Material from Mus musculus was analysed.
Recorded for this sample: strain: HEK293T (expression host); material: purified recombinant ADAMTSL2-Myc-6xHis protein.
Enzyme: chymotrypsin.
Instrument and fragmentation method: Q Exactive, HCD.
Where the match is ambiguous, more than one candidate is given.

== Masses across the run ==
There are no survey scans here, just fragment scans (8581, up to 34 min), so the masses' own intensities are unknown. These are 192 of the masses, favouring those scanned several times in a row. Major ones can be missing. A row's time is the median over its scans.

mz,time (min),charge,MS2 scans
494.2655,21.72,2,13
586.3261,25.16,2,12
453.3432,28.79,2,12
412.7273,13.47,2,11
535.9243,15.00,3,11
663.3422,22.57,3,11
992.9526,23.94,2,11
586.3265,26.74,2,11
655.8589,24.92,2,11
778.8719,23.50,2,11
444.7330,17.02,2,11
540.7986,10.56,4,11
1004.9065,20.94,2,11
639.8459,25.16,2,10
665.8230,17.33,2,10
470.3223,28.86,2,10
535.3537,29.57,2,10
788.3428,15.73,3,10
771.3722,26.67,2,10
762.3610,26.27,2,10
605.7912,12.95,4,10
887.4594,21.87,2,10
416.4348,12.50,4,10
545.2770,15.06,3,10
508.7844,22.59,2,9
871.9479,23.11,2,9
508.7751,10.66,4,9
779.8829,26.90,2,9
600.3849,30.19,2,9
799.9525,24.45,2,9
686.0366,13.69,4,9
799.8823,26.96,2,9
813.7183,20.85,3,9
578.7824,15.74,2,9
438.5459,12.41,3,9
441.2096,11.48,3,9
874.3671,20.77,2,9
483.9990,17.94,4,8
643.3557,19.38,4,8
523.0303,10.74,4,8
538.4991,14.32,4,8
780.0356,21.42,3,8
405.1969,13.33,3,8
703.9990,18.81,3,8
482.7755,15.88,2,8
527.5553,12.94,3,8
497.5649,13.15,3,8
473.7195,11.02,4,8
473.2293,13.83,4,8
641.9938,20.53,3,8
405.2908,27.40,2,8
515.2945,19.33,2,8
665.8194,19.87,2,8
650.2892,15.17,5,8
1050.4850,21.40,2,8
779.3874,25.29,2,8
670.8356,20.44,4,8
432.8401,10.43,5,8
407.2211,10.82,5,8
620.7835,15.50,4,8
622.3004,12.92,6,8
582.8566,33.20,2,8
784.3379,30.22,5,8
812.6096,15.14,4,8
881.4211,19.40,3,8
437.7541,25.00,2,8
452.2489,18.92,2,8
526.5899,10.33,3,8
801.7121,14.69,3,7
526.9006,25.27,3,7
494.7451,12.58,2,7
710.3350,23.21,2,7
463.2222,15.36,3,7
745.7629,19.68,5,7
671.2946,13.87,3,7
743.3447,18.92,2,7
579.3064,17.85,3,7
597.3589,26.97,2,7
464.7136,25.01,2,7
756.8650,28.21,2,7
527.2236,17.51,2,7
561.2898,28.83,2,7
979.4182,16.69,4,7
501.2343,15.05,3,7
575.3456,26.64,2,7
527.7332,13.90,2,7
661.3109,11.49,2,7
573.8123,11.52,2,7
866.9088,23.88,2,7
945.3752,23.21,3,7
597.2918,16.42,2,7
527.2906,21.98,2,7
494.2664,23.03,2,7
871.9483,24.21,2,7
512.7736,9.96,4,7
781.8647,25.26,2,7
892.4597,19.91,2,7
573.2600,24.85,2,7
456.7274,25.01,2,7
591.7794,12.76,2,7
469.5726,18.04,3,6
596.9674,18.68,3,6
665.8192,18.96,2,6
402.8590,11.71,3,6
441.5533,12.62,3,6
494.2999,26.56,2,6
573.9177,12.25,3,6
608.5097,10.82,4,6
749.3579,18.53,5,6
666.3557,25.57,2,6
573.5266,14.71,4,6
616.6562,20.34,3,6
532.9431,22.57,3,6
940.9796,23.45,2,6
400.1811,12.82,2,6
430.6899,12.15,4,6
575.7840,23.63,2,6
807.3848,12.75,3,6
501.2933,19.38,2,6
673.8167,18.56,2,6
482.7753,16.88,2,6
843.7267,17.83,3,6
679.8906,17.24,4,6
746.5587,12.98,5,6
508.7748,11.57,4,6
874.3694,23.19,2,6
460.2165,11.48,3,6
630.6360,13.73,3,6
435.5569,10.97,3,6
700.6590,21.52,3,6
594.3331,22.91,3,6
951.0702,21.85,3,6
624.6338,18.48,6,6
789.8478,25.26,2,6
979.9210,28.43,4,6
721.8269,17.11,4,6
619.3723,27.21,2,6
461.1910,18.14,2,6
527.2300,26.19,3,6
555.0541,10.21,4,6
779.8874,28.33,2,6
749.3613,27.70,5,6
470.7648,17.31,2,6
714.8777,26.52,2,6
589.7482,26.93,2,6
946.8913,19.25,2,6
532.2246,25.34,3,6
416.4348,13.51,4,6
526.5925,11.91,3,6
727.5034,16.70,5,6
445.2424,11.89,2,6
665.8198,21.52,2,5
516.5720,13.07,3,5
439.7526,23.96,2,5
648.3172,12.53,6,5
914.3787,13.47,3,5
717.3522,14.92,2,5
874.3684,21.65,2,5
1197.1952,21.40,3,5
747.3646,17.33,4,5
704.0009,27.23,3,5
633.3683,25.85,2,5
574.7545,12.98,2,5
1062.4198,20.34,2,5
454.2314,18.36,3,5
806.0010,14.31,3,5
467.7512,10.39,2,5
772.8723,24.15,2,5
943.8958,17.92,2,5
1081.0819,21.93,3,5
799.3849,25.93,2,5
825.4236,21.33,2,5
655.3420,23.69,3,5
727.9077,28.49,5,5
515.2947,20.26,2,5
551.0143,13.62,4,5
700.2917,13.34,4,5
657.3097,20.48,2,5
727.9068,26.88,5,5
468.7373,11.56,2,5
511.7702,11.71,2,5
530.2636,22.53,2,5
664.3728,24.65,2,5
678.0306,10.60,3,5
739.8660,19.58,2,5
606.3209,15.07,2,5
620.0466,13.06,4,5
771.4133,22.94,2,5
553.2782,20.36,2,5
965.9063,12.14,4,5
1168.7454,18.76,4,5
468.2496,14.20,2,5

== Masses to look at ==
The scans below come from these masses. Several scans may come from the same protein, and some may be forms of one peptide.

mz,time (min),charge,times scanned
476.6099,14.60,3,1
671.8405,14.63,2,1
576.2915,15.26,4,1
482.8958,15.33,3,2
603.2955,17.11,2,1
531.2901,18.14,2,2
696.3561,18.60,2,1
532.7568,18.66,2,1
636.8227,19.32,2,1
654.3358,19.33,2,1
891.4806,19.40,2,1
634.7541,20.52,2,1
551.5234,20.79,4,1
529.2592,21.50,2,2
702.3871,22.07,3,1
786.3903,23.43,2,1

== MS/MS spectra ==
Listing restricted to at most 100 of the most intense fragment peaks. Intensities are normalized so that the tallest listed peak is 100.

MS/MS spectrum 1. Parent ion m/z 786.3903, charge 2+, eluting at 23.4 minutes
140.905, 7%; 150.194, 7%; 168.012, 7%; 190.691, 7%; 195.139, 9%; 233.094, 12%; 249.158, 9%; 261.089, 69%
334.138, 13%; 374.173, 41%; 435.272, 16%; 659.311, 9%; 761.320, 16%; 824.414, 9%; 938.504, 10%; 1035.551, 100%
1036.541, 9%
Fragment annotation:
  233.094 a2
  261.089 b2
  374.173 b3
  435.272 y3
  938.504 y8
  1035.551 y9
Rank 1: MELYPTISSDIRF
Match confidence: 0.90
Source protein: Pre-mRNA-processing factor 40 homolog A (Prpf40a, Q9R1C7)

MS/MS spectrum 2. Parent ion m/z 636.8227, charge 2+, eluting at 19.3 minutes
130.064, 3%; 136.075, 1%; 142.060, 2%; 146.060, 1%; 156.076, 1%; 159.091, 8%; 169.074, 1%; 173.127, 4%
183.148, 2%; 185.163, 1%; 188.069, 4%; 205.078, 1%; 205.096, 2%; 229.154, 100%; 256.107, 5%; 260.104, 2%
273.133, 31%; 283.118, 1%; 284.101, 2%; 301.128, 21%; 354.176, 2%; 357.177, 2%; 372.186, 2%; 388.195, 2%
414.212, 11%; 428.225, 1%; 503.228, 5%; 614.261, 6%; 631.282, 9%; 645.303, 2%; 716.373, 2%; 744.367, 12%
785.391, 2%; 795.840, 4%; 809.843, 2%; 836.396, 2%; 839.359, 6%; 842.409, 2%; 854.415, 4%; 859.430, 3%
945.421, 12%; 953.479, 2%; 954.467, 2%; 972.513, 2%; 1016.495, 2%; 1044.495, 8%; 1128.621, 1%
Fragment annotation:
  159.091 W immonium
  229.154 y2
  260.104 internal C[Carbamidomethyl]V
  273.133 a2
  283.118 b2-H2O
  284.101 b2-NH3
  301.128 b2
  357.177 internal IQD
  372.186 internal QDK
  414.212 b3
  428.225 internal WIQ
  503.228 internal DKC[Carbamidomethyl]V
  785.391 b6
  842.409 y7-NH3
  859.430 y7
  945.421 b7
  972.513 y8
  1016.495 a8
  1044.495 b8
Rank 1: NWIQDKC[Carbamidomethyl]VPL
Match confidence: 0.99

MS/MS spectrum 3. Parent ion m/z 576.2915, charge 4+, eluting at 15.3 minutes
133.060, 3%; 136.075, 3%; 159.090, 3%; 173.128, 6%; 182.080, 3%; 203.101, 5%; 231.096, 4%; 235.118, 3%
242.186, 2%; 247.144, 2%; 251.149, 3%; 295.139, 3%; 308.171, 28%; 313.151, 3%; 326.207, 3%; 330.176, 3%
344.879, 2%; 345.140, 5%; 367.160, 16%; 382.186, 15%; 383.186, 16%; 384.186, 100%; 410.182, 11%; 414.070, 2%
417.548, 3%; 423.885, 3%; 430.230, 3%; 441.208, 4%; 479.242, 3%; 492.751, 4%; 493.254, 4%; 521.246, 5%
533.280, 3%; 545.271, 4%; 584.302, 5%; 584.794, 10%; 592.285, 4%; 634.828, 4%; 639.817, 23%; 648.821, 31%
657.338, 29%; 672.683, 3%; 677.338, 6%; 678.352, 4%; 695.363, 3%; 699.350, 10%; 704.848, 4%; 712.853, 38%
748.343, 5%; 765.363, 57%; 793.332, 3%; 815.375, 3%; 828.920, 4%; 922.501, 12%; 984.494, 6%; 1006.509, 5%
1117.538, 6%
Fragment annotation:
  133.060 y1
  235.118 internal HP
  295.139 internal PSQ-H2O
  308.171 b3
  313.151 internal PSQ
  367.160 y4-NH3
  382.186 internal PFH
  383.186 y7++
  384.186 y4
  441.208 internal PSQQ
  492.751 b9++
  493.254 b9++ M+1
  521.246 y5
  533.280 b5
  584.794 b11++
  639.817 b12-H2O++
  648.821 b12++
  677.338 internal PQVQSH
  712.853 b13++
  748.343 y7-NH3
  765.363 y7
  984.494 b9
  1006.509 y9
  1117.538 y10-NH3
Rank 1: IGHPQVQSHPSQQLPFHPPGN
Match confidence: 0.99

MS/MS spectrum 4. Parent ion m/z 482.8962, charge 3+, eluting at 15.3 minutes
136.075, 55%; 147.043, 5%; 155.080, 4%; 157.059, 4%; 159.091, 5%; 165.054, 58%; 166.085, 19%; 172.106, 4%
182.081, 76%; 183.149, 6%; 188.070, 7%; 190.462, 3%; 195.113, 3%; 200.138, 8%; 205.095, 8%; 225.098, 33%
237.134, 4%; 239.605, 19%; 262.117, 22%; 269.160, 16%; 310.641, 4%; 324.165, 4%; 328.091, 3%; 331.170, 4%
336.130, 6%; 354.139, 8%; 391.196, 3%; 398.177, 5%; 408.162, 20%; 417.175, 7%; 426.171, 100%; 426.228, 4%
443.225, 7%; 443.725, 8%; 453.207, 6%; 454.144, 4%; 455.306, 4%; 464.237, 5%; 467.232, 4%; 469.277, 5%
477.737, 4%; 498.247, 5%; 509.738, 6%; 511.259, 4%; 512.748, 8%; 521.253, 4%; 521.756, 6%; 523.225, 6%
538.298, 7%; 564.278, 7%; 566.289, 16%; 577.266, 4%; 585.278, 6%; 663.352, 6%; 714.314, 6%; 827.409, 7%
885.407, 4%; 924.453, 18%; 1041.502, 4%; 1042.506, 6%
Fragment annotation:
  159.091 W immonium
  205.095 y1
  225.098 b2
  262.117 y2
  310.641 b6++
  324.165 internal SHV
  336.130 internal ESH-H2O
  354.139 internal ESH
  398.177 a4
  408.162 b4-H2O
  426.171 b4
  453.207 internal ESHV
  498.247 y4
  511.259 y9++
  523.225 b5
  564.278 internal PLESH
  585.278 y5
  714.314 y6
  827.409 y7
  924.453 y8
Rank 1: HSSNPPLESHVGW
Match confidence: 0.99
Source protein: La-related protein 1 (Larp1, Q6ZQ58)

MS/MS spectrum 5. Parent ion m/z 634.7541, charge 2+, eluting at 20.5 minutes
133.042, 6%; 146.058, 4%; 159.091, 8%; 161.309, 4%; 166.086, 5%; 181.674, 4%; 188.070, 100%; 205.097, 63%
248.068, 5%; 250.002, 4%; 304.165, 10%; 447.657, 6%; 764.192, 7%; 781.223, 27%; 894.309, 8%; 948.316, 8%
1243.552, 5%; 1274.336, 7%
Fragment annotation:
  133.042 C(cam) immonium
  159.091 W immonium
  205.097 y1
  248.068 b2
  304.165 y2
  764.192 b7-NH3
  781.223 b7
  894.309 b8
  948.316 b9-NH3
Rank 1: SC[Carbamidomethyl]C[Carbamidomethyl]SDGNIAVW
Match confidence: 0.99
Source protein: Transducin-like enhancer protein 1 (Tle1, Q62440) (or a close relative)

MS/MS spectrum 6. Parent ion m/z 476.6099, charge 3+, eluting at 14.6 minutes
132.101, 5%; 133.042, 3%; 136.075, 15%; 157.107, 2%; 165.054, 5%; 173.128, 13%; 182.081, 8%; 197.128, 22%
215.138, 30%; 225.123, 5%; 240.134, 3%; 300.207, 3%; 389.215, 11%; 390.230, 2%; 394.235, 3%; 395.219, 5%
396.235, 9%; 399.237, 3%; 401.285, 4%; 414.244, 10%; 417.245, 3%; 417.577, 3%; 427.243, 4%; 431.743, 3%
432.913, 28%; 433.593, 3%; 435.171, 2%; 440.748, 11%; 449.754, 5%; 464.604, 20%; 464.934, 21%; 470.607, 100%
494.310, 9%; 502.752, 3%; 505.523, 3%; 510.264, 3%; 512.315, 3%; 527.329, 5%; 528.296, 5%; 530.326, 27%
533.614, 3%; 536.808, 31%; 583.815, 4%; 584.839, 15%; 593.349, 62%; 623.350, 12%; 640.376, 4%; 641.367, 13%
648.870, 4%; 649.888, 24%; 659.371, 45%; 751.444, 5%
Fragment annotation:
  132.101 y1
  215.138 a2
  225.123 b2-H2O
  394.235 y6++
  396.235 internal REK-H2O
  399.237 internal LRE
  401.285 y3
  414.244 internal REK
  433.593 y10+++
  440.748 b7-H2O++
  449.754 b7++
  470.607 precursor-H2O+++
  494.310 b4-H2O
  512.315 b4
  527.329 internal LREK
  528.296 y8-NH3++
  530.326 y4
  536.808 y8++
  583.815 b9-NH3++
  584.839 y9-NH3++
  593.349 y9++
  623.350 b5-H2O
  641.367 b5
  648.870 b10++
  649.888 y10++
  659.371 y5
  751.444 b6-H2O
Rank 1: ELLREKEERIL
Match confidence: 0.99

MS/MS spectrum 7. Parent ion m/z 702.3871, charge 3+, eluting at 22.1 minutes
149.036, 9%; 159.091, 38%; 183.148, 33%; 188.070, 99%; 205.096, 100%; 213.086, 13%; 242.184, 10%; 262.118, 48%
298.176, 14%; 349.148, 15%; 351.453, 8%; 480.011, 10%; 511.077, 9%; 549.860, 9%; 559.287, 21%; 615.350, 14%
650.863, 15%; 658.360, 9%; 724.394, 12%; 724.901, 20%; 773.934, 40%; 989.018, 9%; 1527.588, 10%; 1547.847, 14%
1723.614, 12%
Fragment annotation:
  159.091 W immonium
  205.096 y1
  213.086 internal PD
  242.184 b2
  262.118 y2
  298.176 internal PIS
  349.148 y3
  559.287 y5
  615.350 b11++
  650.863 b12++
  658.360 y6
  724.394 b13++
  724.901 b13++ M+1
  773.934 b14++
Rank 1: IKKIGYNPDTVAFVPISGW
Match confidence: 0.90
Source protein: Elongation factor 1-alpha 1 (Eef1a1, P10126)

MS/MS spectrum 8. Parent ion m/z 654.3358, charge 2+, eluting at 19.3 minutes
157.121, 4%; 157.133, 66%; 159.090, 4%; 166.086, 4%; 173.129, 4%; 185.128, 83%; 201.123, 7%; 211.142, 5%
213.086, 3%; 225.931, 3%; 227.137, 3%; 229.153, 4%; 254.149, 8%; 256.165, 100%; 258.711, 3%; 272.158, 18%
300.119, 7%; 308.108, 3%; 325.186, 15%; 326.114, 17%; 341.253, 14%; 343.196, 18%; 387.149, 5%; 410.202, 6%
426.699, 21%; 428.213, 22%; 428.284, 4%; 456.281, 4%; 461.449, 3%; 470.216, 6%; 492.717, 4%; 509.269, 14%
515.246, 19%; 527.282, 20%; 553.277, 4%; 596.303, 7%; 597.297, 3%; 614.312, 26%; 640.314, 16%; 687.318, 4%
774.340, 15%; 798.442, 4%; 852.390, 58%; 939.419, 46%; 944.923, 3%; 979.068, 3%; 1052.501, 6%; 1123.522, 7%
Fragment annotation:
  157.133 a2
  166.086 y1
  173.129 internal IS-CO
  185.128 b2
  201.123 internal IS
  213.086 internal PD
  254.149 internal AIS-H2O
  256.165 b3
  272.158 internal AIS
  300.119 internal SPD
  308.108 y2-H2O
  326.114 y2
  387.149 internal SPDS
  426.699 y7++
  428.213 internal PDSK
  428.284 a5
  456.281 b5
  470.216 y8++
  527.282 internal PDSKV
  553.277 y4
  640.314 y5
  852.390 y7
  939.419 y8
  1052.501 y9
Rank 1: ALAISPDSKVC[Carbamidomethyl]F
Match confidence: 0.99
Source protein: Transducin-like enhancer protein 1 (Tle1, Q62440) (or a close relative)

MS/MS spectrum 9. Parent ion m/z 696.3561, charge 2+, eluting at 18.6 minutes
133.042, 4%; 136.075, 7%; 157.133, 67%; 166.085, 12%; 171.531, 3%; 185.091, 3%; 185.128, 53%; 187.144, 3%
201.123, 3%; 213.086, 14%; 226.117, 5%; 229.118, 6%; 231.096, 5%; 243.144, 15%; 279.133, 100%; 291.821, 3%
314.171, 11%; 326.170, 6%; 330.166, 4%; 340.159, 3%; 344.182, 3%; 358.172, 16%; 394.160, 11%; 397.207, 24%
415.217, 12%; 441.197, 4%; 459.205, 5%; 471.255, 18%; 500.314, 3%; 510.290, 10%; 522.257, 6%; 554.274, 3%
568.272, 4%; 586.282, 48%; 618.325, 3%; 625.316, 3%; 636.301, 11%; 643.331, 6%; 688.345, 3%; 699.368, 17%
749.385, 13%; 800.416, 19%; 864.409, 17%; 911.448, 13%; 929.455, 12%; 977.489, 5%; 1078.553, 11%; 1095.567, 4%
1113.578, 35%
Fragment annotation:
  136.075 Y immonium
  157.133 a2
  185.091 internal DP-CO
  185.128 b2
  201.123 internal ID-CO
  213.086 internal DP
  229.118 internal ID
  231.096 internal ET
  243.144 internal NK
  279.133 y2
  314.171 b3
  326.170 internal LET-H2O
  330.166 internal TID
  344.182 internal LET
  358.172 internal NKD
  394.160 y3
  397.207 b4-H2O
  415.217 b4
  459.205 internal ETID
  471.255 internal DINK
  510.290 b5-H2O
  522.257 y4
  625.316 b6-H2O
  636.301 y5
  643.331 b6
  749.385 y6
  864.409 y7
  977.489 y8
  1078.553 y9
  1095.567 b10-H2O
  1113.578 b10
Rank 1: ALETIDINKDPY
Match confidence: 0.99
Source protein: Splicing factor 3A subunit 2 (Sf3a2, Q62203)

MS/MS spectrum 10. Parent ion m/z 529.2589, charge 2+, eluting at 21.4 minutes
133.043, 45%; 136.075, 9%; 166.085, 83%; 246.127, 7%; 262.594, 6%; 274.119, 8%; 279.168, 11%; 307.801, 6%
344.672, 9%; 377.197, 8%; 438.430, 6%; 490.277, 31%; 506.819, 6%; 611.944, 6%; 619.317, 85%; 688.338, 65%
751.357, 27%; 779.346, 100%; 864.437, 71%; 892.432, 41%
Fragment annotation:
  133.043 C(cam) immonium
  136.075 Y immonium
  166.085 y1
  246.127 internal C[Carbamidomethyl]L-CO
  274.119 internal C[Carbamidomethyl]L
  279.168 y2
  377.197 b3
  490.277 b4
  619.317 b5
  751.357 a6
  779.346 b6
  864.437 a7
  892.432 b7
Rank 1: RYGLEC[Carbamidomethyl]LF
Match confidence: 0.99
Source protein: La-related protein 1 (Larp1, Q6ZQ58)

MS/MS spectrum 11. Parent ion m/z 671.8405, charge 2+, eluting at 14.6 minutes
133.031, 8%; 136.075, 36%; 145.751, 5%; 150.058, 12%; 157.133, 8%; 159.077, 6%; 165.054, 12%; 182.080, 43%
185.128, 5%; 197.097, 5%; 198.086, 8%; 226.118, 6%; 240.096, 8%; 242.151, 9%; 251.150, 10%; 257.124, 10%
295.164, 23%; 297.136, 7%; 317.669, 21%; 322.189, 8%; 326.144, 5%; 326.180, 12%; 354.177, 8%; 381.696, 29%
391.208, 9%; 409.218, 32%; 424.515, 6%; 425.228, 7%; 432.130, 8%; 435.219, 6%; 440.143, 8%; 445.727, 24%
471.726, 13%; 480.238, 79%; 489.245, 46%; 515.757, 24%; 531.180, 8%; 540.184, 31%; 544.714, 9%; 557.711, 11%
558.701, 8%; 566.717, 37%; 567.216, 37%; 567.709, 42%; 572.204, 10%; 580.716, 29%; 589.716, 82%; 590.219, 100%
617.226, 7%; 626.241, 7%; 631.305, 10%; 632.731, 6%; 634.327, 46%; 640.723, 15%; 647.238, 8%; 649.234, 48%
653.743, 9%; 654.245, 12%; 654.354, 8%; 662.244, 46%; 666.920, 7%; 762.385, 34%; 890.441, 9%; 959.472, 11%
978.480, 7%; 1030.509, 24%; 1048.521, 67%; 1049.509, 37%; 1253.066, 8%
Fragment annotation:
  136.075 Y immonium
  157.133 internal LA-CO
  159.077 internal AS
  182.080 y1
  185.128 internal LA
  226.118 internal PQ
  251.150 b2
  257.124 internal QQ
  295.164 y2
  317.669 b6++
  322.189 b3
  354.177 internal PQQ
  381.696 b7++
  391.208 b4-H2O
  409.218 b4
  435.219 y4-H2O
  445.727 b8++
  480.238 b9-H2O++
  489.245 b9++
  515.757 b10-H2O++
  634.327 b6
  762.385 b7
  890.441 b8
  959.472 b9-H2O
  1030.509 b10-H2O
  1048.521 b10
Rank 1: HLASPQQQSAIY
Match confidence: 0.99
Source protein: Ataxin-2 (Atxn2, O70305)

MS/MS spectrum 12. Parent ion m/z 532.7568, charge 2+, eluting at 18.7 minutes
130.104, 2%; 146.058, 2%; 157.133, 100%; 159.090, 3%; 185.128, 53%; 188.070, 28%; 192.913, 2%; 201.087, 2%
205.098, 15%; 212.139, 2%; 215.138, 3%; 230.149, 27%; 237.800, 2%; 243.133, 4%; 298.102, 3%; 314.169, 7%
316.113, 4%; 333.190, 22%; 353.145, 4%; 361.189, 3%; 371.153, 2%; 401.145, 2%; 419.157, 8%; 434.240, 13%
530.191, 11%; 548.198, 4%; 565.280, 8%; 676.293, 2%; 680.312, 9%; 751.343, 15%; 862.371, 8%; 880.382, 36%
Fragment annotation:
  157.133 a2
  159.090 W immonium
  185.128 b2
  201.087 internal EA
  205.098 y1
  212.139 internal TK-H2O
  215.138 internal LE-CO
  230.149 internal TK
  243.133 internal LE
  298.102 internal EAD-H2O
  314.169 b3
  316.113 internal EAD
  333.190 y2
  361.189 internal MTK
  419.157 internal ADMT
  434.240 y3
  565.280 y4
  680.312 y5
  751.343 y6
  862.371 y7-H2O
  880.382 y7
Rank 1: ALEADMTKW
Match confidence: 0.99

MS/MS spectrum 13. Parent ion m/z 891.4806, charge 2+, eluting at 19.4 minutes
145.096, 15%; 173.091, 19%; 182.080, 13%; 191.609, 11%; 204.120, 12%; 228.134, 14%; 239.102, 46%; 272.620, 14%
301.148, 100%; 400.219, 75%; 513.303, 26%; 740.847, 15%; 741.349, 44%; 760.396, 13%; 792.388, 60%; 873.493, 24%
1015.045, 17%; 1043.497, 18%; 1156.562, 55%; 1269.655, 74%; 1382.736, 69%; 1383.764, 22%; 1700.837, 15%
Fragment annotation:
  145.096 a2
  173.091 b2
  182.080 y1
  228.134 internal QV
  239.102 y2
  301.148 b3
  400.219 b4
  513.303 b5
  792.388 y8
  1043.497 y10
  1156.562 y11
  1269.655 y12
  1382.736 y13
Rank 1: TAQVIILNHPGQISAGY
Match confidence: 0.99
Source protein: Elongation factor 1-alpha 1 (Eef1a1, P10126)

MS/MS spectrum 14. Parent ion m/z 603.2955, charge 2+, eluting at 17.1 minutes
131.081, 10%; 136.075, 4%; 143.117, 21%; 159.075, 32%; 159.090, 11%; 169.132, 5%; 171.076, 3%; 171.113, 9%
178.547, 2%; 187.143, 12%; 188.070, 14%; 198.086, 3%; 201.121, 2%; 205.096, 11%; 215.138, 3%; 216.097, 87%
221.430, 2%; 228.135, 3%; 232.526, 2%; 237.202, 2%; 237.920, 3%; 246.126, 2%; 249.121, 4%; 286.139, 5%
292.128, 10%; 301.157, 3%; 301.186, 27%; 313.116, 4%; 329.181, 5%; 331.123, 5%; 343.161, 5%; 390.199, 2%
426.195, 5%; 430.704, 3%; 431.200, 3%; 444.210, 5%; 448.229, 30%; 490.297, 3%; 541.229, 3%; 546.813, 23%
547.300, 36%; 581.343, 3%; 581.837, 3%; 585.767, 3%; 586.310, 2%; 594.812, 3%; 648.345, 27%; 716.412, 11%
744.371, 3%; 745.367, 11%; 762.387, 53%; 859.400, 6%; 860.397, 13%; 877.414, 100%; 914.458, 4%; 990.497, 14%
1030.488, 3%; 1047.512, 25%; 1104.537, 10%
Fragment annotation:
  131.081 a2
  143.117 internal GL-CO
  159.075 b2
  159.090 W immonium
  171.113 internal GL
  198.086 b3-H2O
  201.121 internal TV
  205.096 y1
  216.097 b3
  228.135 internal GGL
  286.139 internal GLD
  292.128 y2
  301.186 a4
  329.181 b4
  331.123 internal DNT
  343.161 internal LDN
  426.195 b5-H2O
  431.200 y3-NH3
  444.210 b5
  448.229 y3
  541.229 b6-NH3
  547.300 y4
  648.345 y5
  744.371 y6-H2O
  745.367 y6-NH3
  762.387 y6
  859.400 y7-H2O
  877.414 y7
  914.458 b9
  990.497 y8
  1030.488 y9-NH3
  1047.512 y9
  1104.537 y10
Rank 1: TGGLDNTVRSW
Match confidence: 0.99
Source protein: Transducin-like enhancer protein 1 (Tle1, Q62440) (or a close relative)

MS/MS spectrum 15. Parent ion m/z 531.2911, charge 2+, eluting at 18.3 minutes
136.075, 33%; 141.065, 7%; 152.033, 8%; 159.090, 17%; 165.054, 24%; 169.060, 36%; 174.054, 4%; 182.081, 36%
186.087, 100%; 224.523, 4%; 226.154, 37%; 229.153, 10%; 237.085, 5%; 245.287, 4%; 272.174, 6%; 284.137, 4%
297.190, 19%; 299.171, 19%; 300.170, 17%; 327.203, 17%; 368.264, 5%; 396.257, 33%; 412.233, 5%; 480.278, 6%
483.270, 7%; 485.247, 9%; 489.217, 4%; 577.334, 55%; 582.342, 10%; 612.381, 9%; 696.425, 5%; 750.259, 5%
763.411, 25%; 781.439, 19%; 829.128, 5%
Fragment annotation:
  136.075 Y immonium
  159.090 W immonium
  169.060 b2-NH3
  182.081 y1
  186.087 b2
  226.154 internal PK
  272.174 internal IW-CO
  284.137 internal WP
  297.190 internal PKA
  299.171 b3
  300.170 internal IW
  396.257 internal PKAV
  412.233 internal WPK
  480.278 y4
  483.270 internal WPKA
  485.247 b4
  577.334 y5
  763.411 y6
  781.439 b7
Rank 1: GQIWPKAVY
Match confidence: 0.99
Source protein: Cysteine-rich secretory protein LCCL domain-containing 1 (Crispld1, Q8CGD2)

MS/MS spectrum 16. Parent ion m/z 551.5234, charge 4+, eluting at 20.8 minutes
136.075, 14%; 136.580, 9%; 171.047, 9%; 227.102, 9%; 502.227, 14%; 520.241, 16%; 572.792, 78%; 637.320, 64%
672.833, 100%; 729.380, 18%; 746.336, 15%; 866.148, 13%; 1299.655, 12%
Fragment annotation:
  136.075 Y immonium
  227.102 internal PE
  502.227 b4-H2O
  520.241 b4
  572.792 y9++
  637.320 y10++
  672.833 y11++
  729.380 y12++
  746.336 b6
Rank 1: QIDYPEIAEGIMPRHRFM
Match confidence: 0.90
Source protein: Splicing factor 3A subunit 2 (Sf3a2, Q62203)

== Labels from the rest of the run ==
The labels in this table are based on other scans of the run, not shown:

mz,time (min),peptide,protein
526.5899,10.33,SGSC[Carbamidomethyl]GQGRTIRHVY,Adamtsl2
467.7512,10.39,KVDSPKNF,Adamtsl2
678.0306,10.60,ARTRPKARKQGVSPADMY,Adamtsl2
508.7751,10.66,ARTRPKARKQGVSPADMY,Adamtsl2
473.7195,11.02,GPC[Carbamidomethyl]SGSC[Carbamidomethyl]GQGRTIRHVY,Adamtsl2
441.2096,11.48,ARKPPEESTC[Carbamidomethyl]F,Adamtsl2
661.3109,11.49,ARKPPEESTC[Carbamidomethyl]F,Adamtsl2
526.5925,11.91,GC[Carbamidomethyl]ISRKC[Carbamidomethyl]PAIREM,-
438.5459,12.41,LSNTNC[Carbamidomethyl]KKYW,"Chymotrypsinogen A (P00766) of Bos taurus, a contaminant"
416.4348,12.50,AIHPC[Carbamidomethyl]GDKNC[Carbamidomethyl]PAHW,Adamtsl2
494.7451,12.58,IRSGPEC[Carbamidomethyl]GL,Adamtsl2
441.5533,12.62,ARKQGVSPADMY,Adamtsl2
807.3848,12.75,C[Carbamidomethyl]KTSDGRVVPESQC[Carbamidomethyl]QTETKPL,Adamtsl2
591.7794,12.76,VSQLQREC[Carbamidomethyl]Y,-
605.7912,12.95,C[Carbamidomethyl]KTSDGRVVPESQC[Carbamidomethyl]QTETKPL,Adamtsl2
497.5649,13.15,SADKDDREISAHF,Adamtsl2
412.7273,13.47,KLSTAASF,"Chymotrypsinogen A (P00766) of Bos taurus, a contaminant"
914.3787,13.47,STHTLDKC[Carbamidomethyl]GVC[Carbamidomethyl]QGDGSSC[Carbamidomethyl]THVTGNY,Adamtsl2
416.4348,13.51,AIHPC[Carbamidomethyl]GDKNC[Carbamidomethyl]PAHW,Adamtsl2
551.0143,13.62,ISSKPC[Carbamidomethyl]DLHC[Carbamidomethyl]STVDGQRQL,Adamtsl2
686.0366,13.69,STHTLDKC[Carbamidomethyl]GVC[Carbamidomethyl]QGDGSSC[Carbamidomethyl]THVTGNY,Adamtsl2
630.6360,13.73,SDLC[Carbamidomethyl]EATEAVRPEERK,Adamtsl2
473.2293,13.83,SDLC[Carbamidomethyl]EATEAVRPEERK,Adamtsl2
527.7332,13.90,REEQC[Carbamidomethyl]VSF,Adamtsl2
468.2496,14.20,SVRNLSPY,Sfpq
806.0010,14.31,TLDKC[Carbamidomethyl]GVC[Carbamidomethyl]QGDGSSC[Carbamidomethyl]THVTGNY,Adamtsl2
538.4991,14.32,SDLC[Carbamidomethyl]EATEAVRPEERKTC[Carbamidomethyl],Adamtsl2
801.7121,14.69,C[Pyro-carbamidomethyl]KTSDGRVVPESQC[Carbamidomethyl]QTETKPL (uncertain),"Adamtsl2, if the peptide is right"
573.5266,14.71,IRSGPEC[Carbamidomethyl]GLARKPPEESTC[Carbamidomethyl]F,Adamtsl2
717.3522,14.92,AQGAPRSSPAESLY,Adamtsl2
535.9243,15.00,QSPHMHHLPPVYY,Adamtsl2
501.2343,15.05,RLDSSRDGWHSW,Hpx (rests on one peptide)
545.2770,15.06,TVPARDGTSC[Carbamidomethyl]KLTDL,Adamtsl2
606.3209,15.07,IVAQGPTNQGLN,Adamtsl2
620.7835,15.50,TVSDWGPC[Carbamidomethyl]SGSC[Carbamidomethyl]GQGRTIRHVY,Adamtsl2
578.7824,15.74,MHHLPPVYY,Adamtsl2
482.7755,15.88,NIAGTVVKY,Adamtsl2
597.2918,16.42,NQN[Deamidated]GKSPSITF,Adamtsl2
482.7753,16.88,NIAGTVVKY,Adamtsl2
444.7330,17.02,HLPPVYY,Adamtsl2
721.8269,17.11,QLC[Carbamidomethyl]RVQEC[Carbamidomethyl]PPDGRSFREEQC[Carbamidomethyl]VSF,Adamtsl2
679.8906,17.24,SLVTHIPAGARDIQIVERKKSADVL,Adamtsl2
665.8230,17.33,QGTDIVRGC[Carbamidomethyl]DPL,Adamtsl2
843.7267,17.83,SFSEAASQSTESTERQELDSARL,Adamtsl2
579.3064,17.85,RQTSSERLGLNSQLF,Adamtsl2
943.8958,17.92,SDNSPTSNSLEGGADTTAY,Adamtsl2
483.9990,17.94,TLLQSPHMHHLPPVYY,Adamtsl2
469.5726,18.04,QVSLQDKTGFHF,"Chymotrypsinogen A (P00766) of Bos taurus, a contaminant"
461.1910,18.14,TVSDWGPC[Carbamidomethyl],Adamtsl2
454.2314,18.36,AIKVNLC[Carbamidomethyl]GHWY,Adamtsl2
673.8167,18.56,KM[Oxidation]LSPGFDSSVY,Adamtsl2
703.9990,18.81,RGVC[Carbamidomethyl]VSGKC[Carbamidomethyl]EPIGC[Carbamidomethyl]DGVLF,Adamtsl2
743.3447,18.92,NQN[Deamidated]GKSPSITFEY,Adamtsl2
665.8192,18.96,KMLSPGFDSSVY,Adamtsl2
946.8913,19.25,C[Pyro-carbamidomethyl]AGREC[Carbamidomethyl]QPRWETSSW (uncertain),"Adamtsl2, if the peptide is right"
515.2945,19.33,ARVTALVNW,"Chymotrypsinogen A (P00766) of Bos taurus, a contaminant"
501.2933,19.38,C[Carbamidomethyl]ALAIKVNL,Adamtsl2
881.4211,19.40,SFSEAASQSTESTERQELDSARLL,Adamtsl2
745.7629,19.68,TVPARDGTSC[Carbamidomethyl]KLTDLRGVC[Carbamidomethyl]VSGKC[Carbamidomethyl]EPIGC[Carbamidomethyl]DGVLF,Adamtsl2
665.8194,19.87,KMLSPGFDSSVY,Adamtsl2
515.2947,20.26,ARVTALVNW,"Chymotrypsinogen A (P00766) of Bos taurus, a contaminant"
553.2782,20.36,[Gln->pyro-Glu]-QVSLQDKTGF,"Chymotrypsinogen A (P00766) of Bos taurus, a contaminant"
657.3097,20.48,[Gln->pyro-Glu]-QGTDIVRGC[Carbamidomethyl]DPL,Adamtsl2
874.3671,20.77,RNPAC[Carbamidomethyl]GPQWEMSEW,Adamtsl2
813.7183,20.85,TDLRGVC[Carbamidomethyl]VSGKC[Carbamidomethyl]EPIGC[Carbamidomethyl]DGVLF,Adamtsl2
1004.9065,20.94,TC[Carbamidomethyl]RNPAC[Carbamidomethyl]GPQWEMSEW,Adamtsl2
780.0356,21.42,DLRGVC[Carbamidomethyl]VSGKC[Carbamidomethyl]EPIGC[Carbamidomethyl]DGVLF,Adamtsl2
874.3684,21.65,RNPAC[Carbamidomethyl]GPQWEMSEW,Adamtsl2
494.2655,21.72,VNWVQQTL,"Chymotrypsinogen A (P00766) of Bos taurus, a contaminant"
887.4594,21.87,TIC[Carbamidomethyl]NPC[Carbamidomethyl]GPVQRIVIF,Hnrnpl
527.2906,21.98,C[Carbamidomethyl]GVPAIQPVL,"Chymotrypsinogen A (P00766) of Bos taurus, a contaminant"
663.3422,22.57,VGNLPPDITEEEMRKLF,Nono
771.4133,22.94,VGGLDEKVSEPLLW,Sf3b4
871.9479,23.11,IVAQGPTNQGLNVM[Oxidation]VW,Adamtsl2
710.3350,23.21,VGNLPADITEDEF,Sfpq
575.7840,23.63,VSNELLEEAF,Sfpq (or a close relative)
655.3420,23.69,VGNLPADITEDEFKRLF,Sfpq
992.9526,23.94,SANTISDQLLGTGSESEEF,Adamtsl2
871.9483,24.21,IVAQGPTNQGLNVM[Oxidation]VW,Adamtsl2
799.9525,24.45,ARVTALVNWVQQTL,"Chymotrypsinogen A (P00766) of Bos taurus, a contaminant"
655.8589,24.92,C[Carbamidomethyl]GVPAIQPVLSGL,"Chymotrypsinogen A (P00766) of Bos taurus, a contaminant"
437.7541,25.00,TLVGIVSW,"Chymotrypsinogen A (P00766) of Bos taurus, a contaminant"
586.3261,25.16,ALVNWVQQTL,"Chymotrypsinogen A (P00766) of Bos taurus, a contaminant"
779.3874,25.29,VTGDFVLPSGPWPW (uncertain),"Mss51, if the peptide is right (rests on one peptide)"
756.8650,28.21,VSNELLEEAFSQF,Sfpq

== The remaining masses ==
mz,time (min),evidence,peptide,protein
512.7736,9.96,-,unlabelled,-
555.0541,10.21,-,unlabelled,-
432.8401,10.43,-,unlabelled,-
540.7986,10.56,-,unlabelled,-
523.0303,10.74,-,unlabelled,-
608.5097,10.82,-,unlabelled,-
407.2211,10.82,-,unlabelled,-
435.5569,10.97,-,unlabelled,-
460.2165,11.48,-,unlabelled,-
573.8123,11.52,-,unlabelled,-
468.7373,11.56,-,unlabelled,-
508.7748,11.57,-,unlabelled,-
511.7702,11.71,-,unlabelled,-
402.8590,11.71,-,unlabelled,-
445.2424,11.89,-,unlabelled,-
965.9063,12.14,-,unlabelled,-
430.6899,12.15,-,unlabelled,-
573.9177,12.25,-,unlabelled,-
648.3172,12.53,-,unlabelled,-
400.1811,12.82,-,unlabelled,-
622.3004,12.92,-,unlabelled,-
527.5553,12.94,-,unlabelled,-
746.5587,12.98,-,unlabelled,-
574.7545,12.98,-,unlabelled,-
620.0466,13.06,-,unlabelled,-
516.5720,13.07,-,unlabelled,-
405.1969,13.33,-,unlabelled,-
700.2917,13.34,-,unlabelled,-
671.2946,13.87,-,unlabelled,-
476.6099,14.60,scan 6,ELLREKEERIL,-
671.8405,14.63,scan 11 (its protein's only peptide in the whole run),HLASPQQQSAIY,Atxn2 (rests on one peptide)
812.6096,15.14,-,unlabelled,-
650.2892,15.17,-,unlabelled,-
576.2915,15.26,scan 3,IGHPQVQSHPSQQLPFHPPGN,-
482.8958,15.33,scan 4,HSSNPPLESHVGW,Larp1
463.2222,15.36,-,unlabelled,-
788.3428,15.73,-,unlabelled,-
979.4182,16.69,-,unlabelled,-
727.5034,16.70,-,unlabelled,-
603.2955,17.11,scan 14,TGGLDNTVRSW,Tle1 (or a close relative)
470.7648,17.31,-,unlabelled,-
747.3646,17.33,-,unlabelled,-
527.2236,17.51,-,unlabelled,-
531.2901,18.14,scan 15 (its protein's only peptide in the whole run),GQIWPKAVY,Crispld1 (rests on one peptide)
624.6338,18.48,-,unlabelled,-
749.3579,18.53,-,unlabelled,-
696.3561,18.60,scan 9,ALETIDINKDPY,Sf3a2
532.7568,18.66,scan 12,ALEADMTKW,-
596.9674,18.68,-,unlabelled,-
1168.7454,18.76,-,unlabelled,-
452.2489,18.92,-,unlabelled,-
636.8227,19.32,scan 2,NWIQDKC[Carbamidomethyl]VPL,-
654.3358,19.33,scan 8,ALAISPDSKVC[Carbamidomethyl]F,Tle1 (or a close relative)
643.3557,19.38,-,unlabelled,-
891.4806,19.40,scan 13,TAQVIILNHPGQISAGY,Eef1a1
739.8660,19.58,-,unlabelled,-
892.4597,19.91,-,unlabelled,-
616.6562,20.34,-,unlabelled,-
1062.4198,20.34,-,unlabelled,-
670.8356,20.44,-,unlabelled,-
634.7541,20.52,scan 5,SC[Carbamidomethyl]C[Carbamidomethyl]SDGNIAVW,Tle1 (or a close relative)
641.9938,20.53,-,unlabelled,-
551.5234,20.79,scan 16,QIDYPEIAEGIMPRHRFM,Sf3a2
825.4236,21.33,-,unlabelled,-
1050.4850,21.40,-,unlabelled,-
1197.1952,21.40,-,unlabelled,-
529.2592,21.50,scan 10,RYGLEC[Carbamidomethyl]LF,Larp1
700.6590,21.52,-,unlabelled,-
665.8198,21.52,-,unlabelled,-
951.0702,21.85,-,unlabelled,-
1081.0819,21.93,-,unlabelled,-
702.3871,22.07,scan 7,IKKIGYNPDTVAFVPISGW,Eef1a1
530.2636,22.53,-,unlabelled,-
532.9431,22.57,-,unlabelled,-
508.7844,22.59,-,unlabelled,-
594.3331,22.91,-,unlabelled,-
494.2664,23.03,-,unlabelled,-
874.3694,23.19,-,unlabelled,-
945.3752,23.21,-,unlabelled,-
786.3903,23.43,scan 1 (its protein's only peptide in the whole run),MELYPTISSDIRF,Prpf40a (rests on one peptide)
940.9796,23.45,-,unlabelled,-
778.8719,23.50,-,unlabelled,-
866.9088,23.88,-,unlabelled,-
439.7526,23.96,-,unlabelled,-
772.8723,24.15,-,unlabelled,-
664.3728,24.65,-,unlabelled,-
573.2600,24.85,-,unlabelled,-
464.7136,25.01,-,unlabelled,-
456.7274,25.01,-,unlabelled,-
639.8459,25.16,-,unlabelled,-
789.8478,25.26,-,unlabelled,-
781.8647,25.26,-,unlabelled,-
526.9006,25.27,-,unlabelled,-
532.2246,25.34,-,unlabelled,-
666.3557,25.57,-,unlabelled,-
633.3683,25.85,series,"probably an ethoxylated polymer, in a series 44.026 Da apart in neutral mass",-
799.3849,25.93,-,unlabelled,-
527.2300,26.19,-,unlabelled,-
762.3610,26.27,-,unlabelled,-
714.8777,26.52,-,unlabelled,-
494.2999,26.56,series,"probably an ethoxylated polymer, in a series 44.026 Da apart in neutral mass",-
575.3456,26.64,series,"probably an ethoxylated polymer, in a series 44.026 Da apart in neutral mass",-
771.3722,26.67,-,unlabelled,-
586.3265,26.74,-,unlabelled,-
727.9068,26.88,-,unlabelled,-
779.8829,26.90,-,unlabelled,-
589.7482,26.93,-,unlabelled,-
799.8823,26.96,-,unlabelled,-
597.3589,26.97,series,"probably an ethoxylated polymer, in a series 44.026 Da apart in neutral mass",-
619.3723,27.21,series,"probably an ethoxylated polymer, in a series 44.026 Da apart in neutral mass",-
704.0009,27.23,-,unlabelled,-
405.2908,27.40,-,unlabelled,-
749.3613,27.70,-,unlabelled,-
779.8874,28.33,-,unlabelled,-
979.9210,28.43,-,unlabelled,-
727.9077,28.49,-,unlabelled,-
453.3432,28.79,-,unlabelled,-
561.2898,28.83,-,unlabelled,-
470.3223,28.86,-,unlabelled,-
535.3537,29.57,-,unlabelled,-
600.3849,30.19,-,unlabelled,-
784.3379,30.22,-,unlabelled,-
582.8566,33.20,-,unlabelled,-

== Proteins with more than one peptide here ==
- Scans 4 and 10: 2 peptides of La-related protein 1 (Larp1, Q6ZQ58). These scans cover residues 799-811 and 925-932 of its 1072 residues.
- Scans 5, 8 and 14: 3 peptides of Transducin-like enhancer protein 1 (Tle1, Q62440). These scans cover residues 579-601 and 633-643 of its 770 residues. Each could also come from a close relative.
- Scans 7 and 13: 2 peptides of Elongation factor 1-alpha 1 (Eef1a1, P10126). These scans cover residues 178-196 and 341-357 of its 462 residues.
- Scans 9 and 16: 2 peptides of Splicing factor 3A subunit 2 (Sf3a2, Q62203). These scans cover residues 34-45 and 135-152 of its 475 residues.